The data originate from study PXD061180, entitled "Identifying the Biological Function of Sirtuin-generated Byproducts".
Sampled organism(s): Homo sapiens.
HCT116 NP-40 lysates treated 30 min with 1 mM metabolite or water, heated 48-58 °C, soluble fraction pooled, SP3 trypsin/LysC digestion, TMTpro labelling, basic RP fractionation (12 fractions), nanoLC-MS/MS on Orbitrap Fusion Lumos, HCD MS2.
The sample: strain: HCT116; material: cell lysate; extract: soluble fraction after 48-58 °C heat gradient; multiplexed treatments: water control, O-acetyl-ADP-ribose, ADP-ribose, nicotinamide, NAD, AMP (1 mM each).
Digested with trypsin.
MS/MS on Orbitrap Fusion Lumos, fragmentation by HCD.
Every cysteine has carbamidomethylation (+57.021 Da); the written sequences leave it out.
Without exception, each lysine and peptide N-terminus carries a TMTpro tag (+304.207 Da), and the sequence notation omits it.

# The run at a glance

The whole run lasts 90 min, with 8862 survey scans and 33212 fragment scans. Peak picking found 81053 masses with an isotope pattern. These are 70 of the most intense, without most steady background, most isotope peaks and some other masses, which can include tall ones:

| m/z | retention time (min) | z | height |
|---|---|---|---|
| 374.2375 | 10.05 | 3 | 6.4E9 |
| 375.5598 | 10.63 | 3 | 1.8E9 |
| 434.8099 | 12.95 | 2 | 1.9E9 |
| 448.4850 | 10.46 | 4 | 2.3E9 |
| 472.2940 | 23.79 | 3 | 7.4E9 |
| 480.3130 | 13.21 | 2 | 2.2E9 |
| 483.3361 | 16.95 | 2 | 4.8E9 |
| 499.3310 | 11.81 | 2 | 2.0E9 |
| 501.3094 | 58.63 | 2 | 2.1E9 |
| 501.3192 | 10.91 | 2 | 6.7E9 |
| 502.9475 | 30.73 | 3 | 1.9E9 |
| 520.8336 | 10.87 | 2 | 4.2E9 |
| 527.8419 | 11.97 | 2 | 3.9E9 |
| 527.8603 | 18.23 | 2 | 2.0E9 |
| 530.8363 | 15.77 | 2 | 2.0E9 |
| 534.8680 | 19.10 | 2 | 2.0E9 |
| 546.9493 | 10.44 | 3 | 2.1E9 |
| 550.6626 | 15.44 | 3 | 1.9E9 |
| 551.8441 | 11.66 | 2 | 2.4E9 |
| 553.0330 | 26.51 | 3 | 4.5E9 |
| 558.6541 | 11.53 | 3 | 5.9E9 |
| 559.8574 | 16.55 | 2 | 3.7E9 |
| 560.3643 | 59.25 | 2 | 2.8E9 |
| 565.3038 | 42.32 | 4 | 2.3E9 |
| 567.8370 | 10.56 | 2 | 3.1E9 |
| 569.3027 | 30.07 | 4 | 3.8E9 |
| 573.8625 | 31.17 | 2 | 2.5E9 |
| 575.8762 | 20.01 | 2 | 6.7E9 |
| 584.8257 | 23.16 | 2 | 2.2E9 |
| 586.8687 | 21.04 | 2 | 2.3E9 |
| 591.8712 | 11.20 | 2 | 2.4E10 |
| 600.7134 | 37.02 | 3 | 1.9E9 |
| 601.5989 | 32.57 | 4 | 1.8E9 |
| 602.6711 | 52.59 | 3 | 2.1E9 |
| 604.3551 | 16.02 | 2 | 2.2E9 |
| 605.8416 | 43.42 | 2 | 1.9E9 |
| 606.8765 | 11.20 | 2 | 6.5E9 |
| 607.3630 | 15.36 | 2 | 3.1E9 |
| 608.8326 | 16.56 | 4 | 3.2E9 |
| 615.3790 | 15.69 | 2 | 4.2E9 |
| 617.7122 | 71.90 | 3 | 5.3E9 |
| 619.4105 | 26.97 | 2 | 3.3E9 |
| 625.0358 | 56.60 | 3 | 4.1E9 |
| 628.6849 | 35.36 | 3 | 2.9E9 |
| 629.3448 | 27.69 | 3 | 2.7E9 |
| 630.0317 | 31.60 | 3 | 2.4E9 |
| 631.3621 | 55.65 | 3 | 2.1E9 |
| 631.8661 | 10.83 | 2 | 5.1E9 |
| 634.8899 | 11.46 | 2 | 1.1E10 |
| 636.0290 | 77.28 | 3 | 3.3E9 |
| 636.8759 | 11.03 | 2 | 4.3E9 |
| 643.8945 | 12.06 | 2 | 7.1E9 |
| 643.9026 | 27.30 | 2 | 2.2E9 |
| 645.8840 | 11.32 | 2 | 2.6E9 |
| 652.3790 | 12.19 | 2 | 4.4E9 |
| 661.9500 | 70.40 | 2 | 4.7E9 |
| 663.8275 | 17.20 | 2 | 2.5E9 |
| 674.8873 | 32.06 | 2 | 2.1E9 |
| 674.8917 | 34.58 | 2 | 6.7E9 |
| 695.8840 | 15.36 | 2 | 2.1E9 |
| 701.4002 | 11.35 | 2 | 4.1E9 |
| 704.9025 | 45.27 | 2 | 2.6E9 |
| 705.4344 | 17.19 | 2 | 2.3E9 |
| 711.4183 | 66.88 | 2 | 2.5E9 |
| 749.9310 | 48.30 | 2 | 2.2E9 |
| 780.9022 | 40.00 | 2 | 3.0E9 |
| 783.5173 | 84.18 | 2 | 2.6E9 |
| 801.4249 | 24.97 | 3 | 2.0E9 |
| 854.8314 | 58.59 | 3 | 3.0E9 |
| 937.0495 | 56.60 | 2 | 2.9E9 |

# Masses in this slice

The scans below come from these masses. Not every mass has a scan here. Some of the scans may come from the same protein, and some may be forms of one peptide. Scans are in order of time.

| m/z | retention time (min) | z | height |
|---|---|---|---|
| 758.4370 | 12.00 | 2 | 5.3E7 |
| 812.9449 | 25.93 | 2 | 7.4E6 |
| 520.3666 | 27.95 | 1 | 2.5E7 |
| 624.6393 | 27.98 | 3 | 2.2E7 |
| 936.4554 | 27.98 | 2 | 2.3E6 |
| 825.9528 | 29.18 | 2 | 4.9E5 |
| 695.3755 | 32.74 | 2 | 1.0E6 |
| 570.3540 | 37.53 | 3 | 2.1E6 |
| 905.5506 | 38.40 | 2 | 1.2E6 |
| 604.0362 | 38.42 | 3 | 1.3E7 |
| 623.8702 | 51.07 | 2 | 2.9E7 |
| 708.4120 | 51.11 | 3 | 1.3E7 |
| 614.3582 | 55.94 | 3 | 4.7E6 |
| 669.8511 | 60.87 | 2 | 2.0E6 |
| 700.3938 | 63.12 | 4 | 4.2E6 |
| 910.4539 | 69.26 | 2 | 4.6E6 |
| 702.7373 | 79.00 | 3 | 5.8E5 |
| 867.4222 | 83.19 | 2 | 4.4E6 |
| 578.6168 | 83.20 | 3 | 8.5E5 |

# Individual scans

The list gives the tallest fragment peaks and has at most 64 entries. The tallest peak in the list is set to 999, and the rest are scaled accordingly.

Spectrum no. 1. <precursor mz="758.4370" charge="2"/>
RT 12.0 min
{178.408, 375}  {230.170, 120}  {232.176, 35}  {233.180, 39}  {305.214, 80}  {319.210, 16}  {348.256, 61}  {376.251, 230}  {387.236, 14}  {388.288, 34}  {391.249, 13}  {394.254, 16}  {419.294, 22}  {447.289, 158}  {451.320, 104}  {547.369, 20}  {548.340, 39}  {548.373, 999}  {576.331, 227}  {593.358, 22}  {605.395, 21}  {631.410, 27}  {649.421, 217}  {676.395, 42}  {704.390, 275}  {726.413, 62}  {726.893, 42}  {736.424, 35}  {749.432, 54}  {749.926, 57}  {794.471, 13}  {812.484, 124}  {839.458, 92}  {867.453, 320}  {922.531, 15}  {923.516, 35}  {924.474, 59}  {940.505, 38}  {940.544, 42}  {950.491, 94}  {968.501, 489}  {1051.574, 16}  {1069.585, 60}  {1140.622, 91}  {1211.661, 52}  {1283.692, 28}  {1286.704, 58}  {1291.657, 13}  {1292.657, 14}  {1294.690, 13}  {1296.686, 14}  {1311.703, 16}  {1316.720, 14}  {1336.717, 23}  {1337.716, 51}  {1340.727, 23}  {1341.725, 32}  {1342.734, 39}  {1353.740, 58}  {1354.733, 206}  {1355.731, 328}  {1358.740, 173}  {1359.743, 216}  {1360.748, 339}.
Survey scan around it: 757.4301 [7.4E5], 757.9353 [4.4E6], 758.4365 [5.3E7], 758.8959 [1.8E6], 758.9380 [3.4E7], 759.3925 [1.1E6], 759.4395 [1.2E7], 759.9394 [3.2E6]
Best hit: AAEQYTPK
Estimated probability: 99%
Next best: nothing close
From: Fatty acid synthase (FASN, P49327)
Peak labels:
- 305.214: cleaved tag
- 348.256: a1
- 376.251: b1
- 419.294: a2
- 447.289: b2
- 451.320: y1
- 548.340: a3
- 548.373: y2
- 576.331: b3
- 631.410: y3-H2O
- 649.421: y3
- 676.395: a4
- 704.390: b4
- 749.432: precursor-H2O(2+)
- 749.926: precursor-NH3(2+)
- 794.471: y4-H2O
- 812.484: y4
- 839.458: a5
- 867.453: b5
- 922.531: y5-H2O
- 923.516: y5-NH3
- 940.505: a6
- 940.544: y5
- 950.491: b6-H2O
- 968.501: b6
- 1051.574: y6-H2O
- 1069.585: y6
- 1140.622: y7

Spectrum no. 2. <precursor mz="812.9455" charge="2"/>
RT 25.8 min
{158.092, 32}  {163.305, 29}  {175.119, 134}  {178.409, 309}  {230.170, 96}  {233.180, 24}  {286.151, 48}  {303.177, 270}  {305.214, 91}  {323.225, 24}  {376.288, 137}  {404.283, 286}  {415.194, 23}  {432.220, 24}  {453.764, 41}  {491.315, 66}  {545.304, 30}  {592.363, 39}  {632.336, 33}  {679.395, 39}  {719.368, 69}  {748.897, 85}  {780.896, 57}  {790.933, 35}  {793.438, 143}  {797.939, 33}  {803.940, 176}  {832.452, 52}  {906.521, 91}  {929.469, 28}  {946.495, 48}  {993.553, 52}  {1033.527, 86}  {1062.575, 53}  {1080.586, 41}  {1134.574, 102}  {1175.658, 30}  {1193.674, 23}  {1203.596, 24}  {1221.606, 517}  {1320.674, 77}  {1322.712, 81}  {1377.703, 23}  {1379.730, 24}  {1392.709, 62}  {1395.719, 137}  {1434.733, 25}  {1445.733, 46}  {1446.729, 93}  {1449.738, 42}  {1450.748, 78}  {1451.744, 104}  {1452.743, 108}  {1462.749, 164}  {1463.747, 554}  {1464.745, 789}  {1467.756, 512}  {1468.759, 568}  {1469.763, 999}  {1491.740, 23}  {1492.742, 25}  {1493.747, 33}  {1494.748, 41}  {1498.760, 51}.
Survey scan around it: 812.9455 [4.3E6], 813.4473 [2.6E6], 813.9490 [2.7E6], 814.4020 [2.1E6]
Best hit: VSTSNISSLEGAR
Estimated probability: 99%
Next best: nothing close
From: Fatty acid synthase (FASN, P49327)
Peak labels:
- 158.092: y1-NH3
- 175.119: y1
- 286.151: y3-NH3
- 303.177: y3
- 305.214: cleaved tag
- 376.288: a1
- 404.283: b1
- 415.194: y4-NH3
- 432.220: y4
- 491.315: b2
- 545.304: y5
- 592.363: b3
- 632.336: y6
- 679.395: b4
- 719.368: y7
- 793.438: b5
- 803.940: precursor-H2O(2+)
- 832.452: y8
- 906.521: b6
- 929.469: y9-NH3
- 946.495: y9
- 993.553: b7
- 1033.527: y10
- 1062.575: b8-H2O
- 1080.586: b8
- 1134.574: y11
- 1175.658: b9-H2O
- 1193.674: b9
- 1203.596: y12-H2O
- 1221.606: y12
- 1322.712: b10
- 1379.730: b11

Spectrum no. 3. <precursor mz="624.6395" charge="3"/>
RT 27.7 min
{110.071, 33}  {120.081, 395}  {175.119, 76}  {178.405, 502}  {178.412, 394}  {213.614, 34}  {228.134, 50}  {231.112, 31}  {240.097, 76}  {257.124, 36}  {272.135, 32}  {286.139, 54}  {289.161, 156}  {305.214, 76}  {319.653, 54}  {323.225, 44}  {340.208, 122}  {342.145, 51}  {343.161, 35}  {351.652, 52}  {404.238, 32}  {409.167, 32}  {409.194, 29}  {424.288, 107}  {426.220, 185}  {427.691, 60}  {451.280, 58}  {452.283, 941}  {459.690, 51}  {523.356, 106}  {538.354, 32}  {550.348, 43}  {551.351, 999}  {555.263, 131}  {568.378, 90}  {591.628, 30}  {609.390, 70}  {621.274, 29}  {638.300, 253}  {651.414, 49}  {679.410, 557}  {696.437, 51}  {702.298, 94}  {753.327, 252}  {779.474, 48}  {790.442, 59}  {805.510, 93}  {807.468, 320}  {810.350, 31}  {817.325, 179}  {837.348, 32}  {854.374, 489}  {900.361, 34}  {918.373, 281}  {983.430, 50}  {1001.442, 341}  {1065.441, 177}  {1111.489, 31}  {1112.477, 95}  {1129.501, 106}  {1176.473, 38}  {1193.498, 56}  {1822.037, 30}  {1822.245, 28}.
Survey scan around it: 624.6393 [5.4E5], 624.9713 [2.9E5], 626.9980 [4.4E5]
Best hit: FVQQFTDM[+15.9949]EHNR
Estimated probability: 99%
Next best: nothing close
From: Fatty acid synthase (FASN, P49327)
Peak labels:
- 110.071: immonium H
- 120.081: immonium F
- 175.119: y1
- 213.614: y3(2+)
- 228.134: int(VQ)
- 257.124: int(QQ)
- 272.135: y2-NH3
- 289.161: y2
- 305.214: cleaved tag
- 319.653: y5-CH4SO(2+)
- 351.652: y5(2+)
- 409.167: y6(2+)
- 409.194: y3-NH3
- 424.288: a1
- 426.220: y3
- 427.691: y7-CH4SO(2+)
- 452.283: b1
- 459.690: y7(2+)
- 523.356: a2
- 551.351: b2
- 555.263: y4
- 638.300: y5-CH4SO
- 651.414: a3
- 679.410: b3
- 702.298: y5
- 753.327: y6-CH4SO
- 779.474: a4
- 790.442: b4-NH3
- 807.468: b4
- 817.325: y6
- 854.374: y7-CH4SO
- 900.361: y7-H2O
- 918.373: y7
- 1001.442: y8-CH4SO
- 1065.441: y8
- 1129.501: y9-CH4SO
- 1176.473: y9-NH3
- 1193.498: y9

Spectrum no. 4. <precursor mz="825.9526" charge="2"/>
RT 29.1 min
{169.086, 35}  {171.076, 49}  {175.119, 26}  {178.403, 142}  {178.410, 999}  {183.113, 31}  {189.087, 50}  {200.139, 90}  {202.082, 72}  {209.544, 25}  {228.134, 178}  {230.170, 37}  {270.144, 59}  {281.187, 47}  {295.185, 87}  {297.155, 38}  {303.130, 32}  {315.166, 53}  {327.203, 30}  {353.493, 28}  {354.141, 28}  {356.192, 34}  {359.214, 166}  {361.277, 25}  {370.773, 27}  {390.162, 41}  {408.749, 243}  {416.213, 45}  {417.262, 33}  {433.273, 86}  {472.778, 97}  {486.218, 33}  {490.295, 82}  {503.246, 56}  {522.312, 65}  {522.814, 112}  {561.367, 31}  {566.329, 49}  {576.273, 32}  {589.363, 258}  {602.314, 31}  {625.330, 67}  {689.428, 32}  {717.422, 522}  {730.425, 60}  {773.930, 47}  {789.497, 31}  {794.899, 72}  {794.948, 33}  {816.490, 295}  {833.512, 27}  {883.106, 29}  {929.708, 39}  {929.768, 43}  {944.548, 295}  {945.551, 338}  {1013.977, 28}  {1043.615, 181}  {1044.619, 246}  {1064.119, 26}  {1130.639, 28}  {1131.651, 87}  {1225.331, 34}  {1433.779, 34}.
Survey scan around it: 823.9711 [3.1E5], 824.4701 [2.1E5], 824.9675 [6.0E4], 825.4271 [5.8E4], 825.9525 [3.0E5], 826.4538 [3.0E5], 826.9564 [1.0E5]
Best hit: QGVQVQVSTSNIS
Estimated probability: 99%
Next best: nothing close
From: Fatty acid synthase (FASN, P49327)
Peak labels:
- 303.130: int(TSN)
- 315.166: y3-H2O
- 327.203: int(VQV)
- 356.192: int(QVQ)
- 390.162: int(STSN)
- 416.213: int(QVST)
- 433.273: b1
- 490.295: b2
- 503.246: y5-H2O
- 561.367: a3
- 589.363: b3
- 689.428: a4
- 717.422: b4
- 816.490: b5
- 944.548: b6
- 945.551: b6 M+1
- 1043.615: b7
- 1130.639: b8

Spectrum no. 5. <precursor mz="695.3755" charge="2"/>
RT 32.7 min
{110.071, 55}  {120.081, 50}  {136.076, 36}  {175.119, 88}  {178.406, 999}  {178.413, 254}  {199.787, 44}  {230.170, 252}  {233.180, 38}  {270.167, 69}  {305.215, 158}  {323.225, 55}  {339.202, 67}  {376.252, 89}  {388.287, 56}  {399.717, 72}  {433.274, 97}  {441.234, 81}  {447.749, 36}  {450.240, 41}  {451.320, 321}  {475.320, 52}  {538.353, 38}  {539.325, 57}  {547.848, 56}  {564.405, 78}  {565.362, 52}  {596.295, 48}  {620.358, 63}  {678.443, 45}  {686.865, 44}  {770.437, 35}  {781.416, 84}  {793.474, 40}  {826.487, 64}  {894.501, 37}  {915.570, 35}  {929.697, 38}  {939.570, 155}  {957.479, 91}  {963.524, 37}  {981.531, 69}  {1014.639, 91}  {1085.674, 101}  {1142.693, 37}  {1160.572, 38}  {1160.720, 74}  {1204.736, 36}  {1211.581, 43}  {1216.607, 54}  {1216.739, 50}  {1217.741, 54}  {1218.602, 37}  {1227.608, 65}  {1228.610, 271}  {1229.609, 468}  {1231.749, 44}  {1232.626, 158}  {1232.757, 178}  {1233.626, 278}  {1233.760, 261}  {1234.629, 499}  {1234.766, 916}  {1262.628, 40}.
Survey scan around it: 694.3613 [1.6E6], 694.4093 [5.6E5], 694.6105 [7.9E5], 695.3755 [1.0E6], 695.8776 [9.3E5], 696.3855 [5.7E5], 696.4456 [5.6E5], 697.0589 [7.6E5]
Best hit: QFSNISFSR
Estimated probability: 90%
Next best: nothing close
From: Trinucleotide repeat-containing gene 6A protein (TNRC6A, Q8NDV7)
Peak labels:
- 120.081: immonium F
- 175.119: y1
- 305.215: cleaved tag
- 433.274: b1
- 686.865: precursor-NH3(2+)
- 781.416: b4
- 894.501: b5
- 957.479: y8
- 963.524: b6-H2O
- 981.531: b6

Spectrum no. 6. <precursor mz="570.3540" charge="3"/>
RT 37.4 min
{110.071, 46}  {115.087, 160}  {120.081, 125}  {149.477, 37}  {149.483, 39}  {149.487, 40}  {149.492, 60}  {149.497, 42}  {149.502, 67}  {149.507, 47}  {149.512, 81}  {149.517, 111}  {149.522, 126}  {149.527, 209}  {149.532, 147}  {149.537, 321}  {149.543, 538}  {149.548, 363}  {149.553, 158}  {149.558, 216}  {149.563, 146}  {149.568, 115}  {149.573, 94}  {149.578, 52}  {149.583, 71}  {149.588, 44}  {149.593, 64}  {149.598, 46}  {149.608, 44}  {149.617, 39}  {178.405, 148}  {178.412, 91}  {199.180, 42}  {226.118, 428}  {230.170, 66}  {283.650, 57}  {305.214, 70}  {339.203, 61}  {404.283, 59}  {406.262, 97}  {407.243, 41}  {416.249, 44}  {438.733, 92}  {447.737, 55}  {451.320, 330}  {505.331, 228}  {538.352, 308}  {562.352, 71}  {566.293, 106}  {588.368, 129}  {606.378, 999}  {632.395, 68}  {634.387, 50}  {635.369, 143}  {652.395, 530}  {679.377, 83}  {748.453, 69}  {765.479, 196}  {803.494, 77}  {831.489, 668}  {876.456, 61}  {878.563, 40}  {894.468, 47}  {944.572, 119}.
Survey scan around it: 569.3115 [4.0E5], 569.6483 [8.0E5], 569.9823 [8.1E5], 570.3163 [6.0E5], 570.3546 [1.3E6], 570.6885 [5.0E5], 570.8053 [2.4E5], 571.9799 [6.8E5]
Best hit: TVTPQIINSK
Estimated probability: 99%
Next best: nothing close
From: Alpha-actinin-4 (ACTN4, O43707)
Peak labels:
- 226.118: int(PQ)
- 305.214: cleaved tag
- 339.203: int(PQI)
- 406.262: b1
- 451.320: y1
- 505.331: b2
- 538.352: y2
- 588.368: b3-H2O
- 606.378: b3
- 634.387: y3-H2O
- 635.369: y3-NH3
- 652.395: y3
- 748.453: y4-NH3
- 765.479: y4
- 803.494: a5
- 831.489: b5
- 878.563: y5
- 944.572: b6

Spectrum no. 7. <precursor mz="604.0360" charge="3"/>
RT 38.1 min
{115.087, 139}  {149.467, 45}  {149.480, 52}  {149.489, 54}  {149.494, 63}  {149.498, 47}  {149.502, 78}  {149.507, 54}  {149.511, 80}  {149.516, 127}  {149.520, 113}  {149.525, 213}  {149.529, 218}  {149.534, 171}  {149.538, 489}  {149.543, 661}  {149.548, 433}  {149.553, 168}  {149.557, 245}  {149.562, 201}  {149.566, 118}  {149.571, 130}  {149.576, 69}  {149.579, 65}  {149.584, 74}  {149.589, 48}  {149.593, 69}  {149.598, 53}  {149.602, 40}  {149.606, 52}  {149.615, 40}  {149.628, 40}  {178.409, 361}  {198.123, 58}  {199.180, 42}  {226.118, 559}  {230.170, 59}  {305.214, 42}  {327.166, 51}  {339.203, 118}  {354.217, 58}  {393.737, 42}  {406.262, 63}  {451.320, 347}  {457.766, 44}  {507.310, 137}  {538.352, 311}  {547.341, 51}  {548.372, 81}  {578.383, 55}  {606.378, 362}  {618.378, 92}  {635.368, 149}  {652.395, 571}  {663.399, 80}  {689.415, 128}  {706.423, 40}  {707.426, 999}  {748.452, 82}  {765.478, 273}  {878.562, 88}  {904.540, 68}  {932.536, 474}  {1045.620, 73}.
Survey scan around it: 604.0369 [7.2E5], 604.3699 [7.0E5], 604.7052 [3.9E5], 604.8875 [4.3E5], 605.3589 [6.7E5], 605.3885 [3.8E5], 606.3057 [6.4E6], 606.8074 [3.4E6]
Compared with scan 6, the neutral mass is about 101.05 Da heavier. Shared peaks include scan 6's b1, y1, y2, y3, y4 and y5. Moved by the same mass: that scan's b2 to 606.378 (b3 here), b3 to 707.426 (b4 here), b5 to 932.536 (b6 here), b6 to 1045.620 (b7 here).
Best hit: TTVTPQIINSK
Estimated probability: 99%
Next best: nothing close
From: Alpha-actinin-4 (ACTN4, O43707)
Peak labels:
- 305.214: cleaved tag
- 327.166: int(TPQ)
- 339.203: int(PQI)
- 406.262: b1
- 451.320: y1
- 507.310: b2
- 538.352: y2
- 578.383: a3
- 606.378: b3
- 635.368: y3-NH3
- 652.395: y3
- 689.415: b4-H2O
- 707.426: b4
- 748.452: y4-NH3
- 765.478: y4
- 878.562: y5
- 904.540: a6
- 932.536: b6
- 1045.620: b7

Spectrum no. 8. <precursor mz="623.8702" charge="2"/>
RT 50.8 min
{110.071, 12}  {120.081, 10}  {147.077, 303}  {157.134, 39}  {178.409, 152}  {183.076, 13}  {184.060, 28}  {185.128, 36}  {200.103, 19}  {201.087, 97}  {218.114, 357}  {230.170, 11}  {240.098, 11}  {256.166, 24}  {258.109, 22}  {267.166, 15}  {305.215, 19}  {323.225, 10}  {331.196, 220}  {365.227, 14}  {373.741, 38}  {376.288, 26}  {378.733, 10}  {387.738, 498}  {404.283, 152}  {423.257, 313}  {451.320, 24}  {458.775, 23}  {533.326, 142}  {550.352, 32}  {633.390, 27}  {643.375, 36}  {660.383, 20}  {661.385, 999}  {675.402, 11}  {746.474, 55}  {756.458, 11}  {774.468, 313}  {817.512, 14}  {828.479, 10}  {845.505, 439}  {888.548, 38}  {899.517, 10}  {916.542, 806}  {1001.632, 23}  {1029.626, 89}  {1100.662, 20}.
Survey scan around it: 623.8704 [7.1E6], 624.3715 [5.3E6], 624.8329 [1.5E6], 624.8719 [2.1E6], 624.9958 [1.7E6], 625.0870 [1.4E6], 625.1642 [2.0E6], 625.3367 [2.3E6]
Best hit: VEQIAAIAQ
Estimated probability: 99%
Next best: nothing close
From: Alpha-actinin-4 (ACTN4, O43707) (or a close relative)
Peak labels:
- 147.077: y1
- 157.134: int(IA-CO)
- 185.128: int(IA)
- 200.103: y2-H2O
- 201.087: y2-NH3
- 218.114: y2
- 240.098: int(EQ-H2O)
- 256.166: int(IAA)
- 258.109: int(EQ)
- 305.215: cleaved tag
- 331.196: y3
- 376.288: a1
- 404.283: b1
- 533.326: b2
- 633.390: a3
- 643.375: b3-H2O
- 661.385: b3
- 746.474: a4
- 756.458: b4-H2O
- 774.468: b4
- 817.512: a5
- 828.479: b5-NH3
- 845.505: b5
- 888.548: a6
- 899.517: b6-NH3
- 916.542: b6
- 1001.632: a7
- 1029.626: b7
- 1100.662: b8

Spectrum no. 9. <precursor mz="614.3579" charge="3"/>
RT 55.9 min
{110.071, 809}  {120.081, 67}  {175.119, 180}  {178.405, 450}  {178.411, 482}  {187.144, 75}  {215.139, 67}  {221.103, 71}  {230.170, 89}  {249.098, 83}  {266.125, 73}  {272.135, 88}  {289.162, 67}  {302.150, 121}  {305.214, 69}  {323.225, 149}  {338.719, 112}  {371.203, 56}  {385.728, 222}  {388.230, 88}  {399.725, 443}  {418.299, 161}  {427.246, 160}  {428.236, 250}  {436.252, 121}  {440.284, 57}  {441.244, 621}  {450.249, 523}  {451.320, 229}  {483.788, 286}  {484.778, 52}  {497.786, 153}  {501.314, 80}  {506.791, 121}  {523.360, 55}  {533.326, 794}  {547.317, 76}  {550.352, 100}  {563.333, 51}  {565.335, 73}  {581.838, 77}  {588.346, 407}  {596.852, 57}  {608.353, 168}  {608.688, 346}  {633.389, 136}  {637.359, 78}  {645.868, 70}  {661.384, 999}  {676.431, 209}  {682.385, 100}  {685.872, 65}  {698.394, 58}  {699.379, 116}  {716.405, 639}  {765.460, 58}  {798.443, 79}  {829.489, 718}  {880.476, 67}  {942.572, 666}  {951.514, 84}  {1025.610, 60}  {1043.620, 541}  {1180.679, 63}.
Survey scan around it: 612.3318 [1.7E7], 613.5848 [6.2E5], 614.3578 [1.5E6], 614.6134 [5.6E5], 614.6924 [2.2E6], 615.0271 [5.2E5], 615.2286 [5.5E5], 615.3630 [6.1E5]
Best hit: IDQHTLLQSIVNR
Estimated probability: 99%
Next best: nothing close
From: Trinucleotide repeat-containing gene 6A protein (TNRC6A, Q8NDV7)
Peak labels:
- 110.071: immonium H
- 175.119: y1
- 187.144: int(TL-CO)
- 215.139: int(TL)
- 266.125: int(QH)
- 272.135: y2-NH3
- 289.162: y2
- 305.214: cleaved tag
- 371.203: y3-NH3
- 388.230: y3
- 399.725: b4(2+)
- 418.299: b1
- 441.244: b5-H2O(2+)
- 450.249: b5(2+)
- 497.786: b6-H2O(2+)
- 501.314: y4
- 506.791: b6(2+)
- 533.326: b2
- 563.333: b7(2+)
- 581.838: y10-H2O(2+)
- 588.346: y5
- 608.353: precursor-H2O(3+)
- 608.688: precursor-NH3(3+)
- 633.389: a3
- 645.868: y11-H2O(2+)
- 661.384: b3
- 698.394: y6-H2O
- 699.379: y6-NH3
- 716.405: y6
- 798.443: b4
- 829.489: y7
- 942.572: y8
- 1025.610: y9-H2O
- 1043.620: y9
- 1180.679: y10

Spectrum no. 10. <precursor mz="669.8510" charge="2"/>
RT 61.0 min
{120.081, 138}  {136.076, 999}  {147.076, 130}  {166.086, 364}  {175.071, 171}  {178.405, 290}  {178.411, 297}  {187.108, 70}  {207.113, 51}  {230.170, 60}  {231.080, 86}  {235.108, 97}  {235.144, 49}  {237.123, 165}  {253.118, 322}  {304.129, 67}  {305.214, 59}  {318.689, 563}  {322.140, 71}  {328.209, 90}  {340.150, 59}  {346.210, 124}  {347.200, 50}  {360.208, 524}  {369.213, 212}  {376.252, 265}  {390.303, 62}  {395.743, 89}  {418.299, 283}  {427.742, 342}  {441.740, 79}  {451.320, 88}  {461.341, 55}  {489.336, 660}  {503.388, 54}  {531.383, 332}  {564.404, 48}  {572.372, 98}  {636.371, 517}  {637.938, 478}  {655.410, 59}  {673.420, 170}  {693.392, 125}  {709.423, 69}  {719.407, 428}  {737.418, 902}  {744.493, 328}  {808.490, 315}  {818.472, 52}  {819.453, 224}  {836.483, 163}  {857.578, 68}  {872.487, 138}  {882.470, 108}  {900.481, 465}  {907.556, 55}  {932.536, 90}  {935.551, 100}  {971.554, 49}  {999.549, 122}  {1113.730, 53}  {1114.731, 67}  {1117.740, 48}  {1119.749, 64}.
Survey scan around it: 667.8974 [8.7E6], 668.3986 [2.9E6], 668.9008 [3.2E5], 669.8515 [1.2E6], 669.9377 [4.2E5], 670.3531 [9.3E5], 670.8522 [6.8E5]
Best hit: AIM[+15.9949]TYVSSF
Estimated probability: 99%
Next best: nothing close
From: Alpha-actinin-4 (ACTN4, O43707) (or a close relative)
Peak labels:
- 120.081: immonium F
- 136.076: immonium Y
- 147.076: int(SS-CO)
- 166.086: y1
- 175.071: int(SS)
- 187.108: int(VS)
- 235.108: y2-H2O
- 253.118: y2
- 305.214: cleaved tag
- 322.140: y3-H2O
- 340.150: y3
- 376.252: b1
- 461.341: a2
- 489.336: b2
- 572.372: b3-CH4SO
- 636.371: b3
- 673.420: b4-CH4SO
- 709.423: a4
- 719.407: b4-H2O
- 737.418: b4
- 836.483: b5-CH4SO
- 872.487: a5
- 882.470: b5-H2O
- 900.481: b5
- 935.551: b6-CH4SO
- 971.554: a6
- 999.549: b6

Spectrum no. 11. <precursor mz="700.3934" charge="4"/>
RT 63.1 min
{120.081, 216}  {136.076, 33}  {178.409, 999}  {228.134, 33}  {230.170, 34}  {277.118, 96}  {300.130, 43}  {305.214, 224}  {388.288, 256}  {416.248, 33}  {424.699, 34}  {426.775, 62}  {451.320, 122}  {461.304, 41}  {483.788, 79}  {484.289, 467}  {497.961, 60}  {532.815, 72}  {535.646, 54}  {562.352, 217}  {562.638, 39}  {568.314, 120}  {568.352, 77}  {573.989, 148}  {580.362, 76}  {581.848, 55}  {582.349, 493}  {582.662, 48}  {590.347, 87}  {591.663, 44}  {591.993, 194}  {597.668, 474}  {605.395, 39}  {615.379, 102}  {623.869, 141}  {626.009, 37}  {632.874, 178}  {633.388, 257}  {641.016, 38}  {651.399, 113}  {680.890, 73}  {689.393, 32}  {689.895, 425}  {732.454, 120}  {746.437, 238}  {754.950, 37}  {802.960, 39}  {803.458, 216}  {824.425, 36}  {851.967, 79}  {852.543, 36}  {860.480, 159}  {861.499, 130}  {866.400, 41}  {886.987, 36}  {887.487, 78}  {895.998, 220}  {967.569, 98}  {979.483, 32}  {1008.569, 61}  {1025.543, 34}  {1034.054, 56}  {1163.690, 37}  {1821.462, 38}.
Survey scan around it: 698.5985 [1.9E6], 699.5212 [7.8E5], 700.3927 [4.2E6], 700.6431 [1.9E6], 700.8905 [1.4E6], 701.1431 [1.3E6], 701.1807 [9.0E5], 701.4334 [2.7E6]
Best hit: no reliable match

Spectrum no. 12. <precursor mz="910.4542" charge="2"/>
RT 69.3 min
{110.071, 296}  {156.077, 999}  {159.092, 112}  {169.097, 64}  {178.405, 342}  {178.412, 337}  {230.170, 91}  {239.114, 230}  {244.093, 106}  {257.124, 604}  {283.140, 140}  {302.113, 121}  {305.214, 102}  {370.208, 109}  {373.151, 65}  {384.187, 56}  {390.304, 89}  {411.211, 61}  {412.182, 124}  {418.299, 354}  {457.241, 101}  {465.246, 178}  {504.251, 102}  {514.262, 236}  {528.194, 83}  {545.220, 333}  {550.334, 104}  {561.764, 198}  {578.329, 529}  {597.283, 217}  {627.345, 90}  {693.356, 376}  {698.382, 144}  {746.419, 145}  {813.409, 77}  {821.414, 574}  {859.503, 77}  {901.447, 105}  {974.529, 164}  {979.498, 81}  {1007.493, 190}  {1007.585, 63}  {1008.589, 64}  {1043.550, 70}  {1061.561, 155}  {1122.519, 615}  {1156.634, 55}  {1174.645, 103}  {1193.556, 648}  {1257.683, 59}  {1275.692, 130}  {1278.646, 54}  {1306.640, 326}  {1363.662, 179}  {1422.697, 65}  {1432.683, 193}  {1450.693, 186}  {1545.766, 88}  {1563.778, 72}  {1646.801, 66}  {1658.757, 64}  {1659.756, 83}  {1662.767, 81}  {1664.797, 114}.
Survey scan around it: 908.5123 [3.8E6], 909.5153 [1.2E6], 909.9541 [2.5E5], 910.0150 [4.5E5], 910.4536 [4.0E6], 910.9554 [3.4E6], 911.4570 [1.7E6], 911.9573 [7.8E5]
Best hit: ICDQWDALGSLTH
Estimated probability: 99%
Next best: nothing close
From: Alpha-actinin-4 (ACTN4, O43707)
Peak labels:
- 110.071: immonium H
- 156.077: y1
- 159.092: immonium W
- 239.114: y2-H2O
- 244.093: int(DQ)
- 257.124: y2
- 302.113: int(WD)
- 305.214: cleaved tag
- 370.208: y3
- 373.151: int(WDA)
- 390.304: a1
- 418.299: b1
- 457.241: y4
- 514.262: y5
- 550.334: a2
- 578.329: b2
- 627.345: y6
- 693.356: b3
- 698.382: y7
- 813.409: y8
- 821.414: b4
- 901.447: precursor-H2O(2+)
- 979.498: a5
- 1007.493: b5
- 1122.519: b6
- 1193.556: b7
- 1278.646: a8
- 1306.640: b8
- 1363.662: b9
- 1422.697: a10
- 1432.683: b10-H2O
- 1450.693: b10
- 1545.766: b11-H2O
- 1563.778: b11
- 1646.801: b12-H2O

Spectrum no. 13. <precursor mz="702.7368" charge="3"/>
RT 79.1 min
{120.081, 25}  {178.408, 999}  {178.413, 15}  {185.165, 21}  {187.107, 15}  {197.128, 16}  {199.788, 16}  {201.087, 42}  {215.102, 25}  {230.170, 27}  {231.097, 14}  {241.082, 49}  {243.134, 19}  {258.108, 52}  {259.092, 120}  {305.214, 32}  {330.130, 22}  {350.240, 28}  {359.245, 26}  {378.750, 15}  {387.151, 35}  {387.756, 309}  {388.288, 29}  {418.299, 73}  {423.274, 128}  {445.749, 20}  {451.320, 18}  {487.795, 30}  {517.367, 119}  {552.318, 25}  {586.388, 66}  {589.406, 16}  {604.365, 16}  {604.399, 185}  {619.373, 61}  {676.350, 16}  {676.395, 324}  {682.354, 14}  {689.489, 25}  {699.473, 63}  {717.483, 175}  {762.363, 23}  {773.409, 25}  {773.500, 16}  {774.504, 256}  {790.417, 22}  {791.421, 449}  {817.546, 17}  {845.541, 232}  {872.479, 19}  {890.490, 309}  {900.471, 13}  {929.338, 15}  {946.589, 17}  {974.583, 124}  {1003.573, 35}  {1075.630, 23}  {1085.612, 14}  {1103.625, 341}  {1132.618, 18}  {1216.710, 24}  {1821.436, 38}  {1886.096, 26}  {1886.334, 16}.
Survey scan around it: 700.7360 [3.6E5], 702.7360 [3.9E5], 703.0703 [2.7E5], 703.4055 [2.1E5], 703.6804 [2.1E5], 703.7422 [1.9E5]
Best hit: LVSIGAEEIVDGN[-17.0265]AK
Estimated probability: 75%
Next best: another sequence or form (confidence 25%)
From: Alpha-actinin-4 (ACTN4, O43707), if the peptide is right
Peak labels:
- 187.107: int(VS)
- 201.087: int(AE)
- 215.102: int(VD)
- 231.097: int(EE-CO)
- 241.082: int(EE-H2O)
- 243.134: int(EI)
- 258.108: int(GAE)
- 259.092: int(EE)
- 305.214: cleaved tag
- 330.130: int(AEE)
- 387.151: int(GAEE)
- 418.299: b1
- 445.749: y6(2+)
- 451.320: y1
- 517.367: b2
- 586.388: b3-H2O
- 604.399: b3
- 619.373: y3
- 676.395: y4
- 689.489: a4
- 699.473: b4-H2O
- 717.483: b4
- 773.409: y5-H2O
- 774.504: b5
- 791.421: y5
- 817.546: a6
- 845.541: b6
- 872.479: y6-H2O
- 890.490: y6
- 946.589: a7
- 974.583: b7
- 1003.573: y7
- 1075.630: a8
- 1085.612: b8-H2O
- 1103.625: b8
- 1132.618: y8
- 1216.710: b9

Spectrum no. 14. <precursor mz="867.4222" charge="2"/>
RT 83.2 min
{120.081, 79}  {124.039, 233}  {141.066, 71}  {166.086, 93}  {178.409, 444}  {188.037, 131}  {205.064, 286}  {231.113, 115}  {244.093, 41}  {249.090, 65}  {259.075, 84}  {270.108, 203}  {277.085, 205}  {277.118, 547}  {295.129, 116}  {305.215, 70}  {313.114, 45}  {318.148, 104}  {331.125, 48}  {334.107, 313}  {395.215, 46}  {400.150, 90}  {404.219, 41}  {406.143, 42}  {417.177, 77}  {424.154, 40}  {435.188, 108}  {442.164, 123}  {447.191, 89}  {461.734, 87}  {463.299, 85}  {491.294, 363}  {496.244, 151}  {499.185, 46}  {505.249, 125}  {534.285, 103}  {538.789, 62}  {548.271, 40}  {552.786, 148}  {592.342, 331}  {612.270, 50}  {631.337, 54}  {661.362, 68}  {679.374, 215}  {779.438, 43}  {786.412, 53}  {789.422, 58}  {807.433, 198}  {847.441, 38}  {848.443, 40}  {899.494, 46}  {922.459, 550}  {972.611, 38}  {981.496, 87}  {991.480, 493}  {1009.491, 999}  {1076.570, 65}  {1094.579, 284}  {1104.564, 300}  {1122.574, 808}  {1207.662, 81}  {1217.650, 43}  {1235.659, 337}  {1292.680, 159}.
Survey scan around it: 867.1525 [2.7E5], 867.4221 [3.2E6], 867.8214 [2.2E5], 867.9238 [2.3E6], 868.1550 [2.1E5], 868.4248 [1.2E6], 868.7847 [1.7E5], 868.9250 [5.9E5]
Best hit: WTSQDSLLGM[+15.9949]EF
Estimated probability: 99%
Next best: nothing close
From: Fatty acid synthase (FASN, P49327)
Peak labels:
- 120.081: immonium F
- 166.086: y1
- 205.064: int(GM[+15.9949])
- 244.093: int(QD)
- 249.090: int(M[+15.9949]E-CO)
- 259.075: int(M[+15.9949]E-H2O)
- 277.085: int(M[+15.9949]E)
- 277.118: y2-H2O
- 295.129: y2
- 305.215: cleaved tag
- 313.114: int(SQD-H2O)
- 318.148: int(LGM[+15.9949])
- 331.125: int(SQD)
- 334.107: int(GM[+15.9949]E)
- 424.154: y3-H2O
- 435.188: y4-CH4SO
- 442.164: y3
- 447.191: int(LGM[+15.9949]E)
- 463.299: a1
- 491.294: b1
- 499.185: y4
- 548.271: y5-CH4SO
- 592.342: b2
- 612.270: y5
- 661.362: b3-H2O
- 679.374: b3
- 779.438: a4
- 789.422: b4-H2O
- 807.433: b4
- 922.459: b5
- 981.496: a6
- 991.480: b6-H2O
- 1009.491: b6
- 1094.579: a7
- 1104.564: b7-H2O
- 1122.574: b7
- 1207.662: a8
- 1217.650: b8-H2O
- 1235.659: b8
- 1292.680: b9

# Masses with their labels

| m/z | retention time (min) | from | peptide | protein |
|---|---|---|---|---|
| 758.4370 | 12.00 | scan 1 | AAEQYTPK | FASN |
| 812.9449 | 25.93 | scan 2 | VSTSNISSLEGAR | FASN |
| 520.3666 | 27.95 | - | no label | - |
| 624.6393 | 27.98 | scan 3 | FVQQFTDM[+15.9949]EHNR | FASN |
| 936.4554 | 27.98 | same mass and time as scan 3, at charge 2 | FVQQFTDM[+15.9949]EHNR | FASN |
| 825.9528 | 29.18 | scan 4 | QGVQVQVSTSNIS | FASN |
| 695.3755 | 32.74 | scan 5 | QFSNISFSR | TNRC6A |
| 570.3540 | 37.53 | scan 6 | TVTPQIINSK | ACTN4 |
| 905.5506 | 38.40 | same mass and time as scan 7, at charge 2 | TTVTPQIINSK | ACTN4 |
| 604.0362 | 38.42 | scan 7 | TTVTPQIINSK | ACTN4 |
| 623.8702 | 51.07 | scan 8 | VEQIAAIAQ | ACTN4 (or a close relative) |
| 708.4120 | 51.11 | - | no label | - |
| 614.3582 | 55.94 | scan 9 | IDQHTLLQSIVNR | TNRC6A |
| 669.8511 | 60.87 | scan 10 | AIM[+15.9949]TYVSSF | ACTN4 (or a close relative) |
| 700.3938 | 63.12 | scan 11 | no label | - |
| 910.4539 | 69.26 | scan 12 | ICDQWDALGSLTH | ACTN4 |
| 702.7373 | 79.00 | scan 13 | LVSIGAEEIVDGN[-17.0265]AK (uncertain) | ACTN4, if the peptide is right |
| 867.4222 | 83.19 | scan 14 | WTSQDSLLGM[+15.9949]EF | FASN |
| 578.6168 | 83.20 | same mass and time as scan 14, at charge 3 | WTSQDSLLGM[+15.9949]EF | FASN |

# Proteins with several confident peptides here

- Scans 1, 2, 3, 4 and 14: 5 peptides of Fatty acid synthase (FASN, P49327). These scans cover residues 1592-1603, 1935-1953, 2371-2382 and 2429-2436 of its 2511 residues.
- Scans 5 and 9: 2 peptides of Trinucleotide repeat-containing gene 6A protein (TNRC6A, Q8NDV7). These scans cover residues 698-710 and 1207-1215 of its 1962 residues.
- Scans 6, 7, 8, 10 and 12: 5 peptides of Alpha-actinin-4 (ACTN4, O43707). These scans cover residues 256-264, 470-478, 498-510 and 612-622 of its 911 residues. 2 of the peptides could also come from a close relative. Scan 13 may belong here too.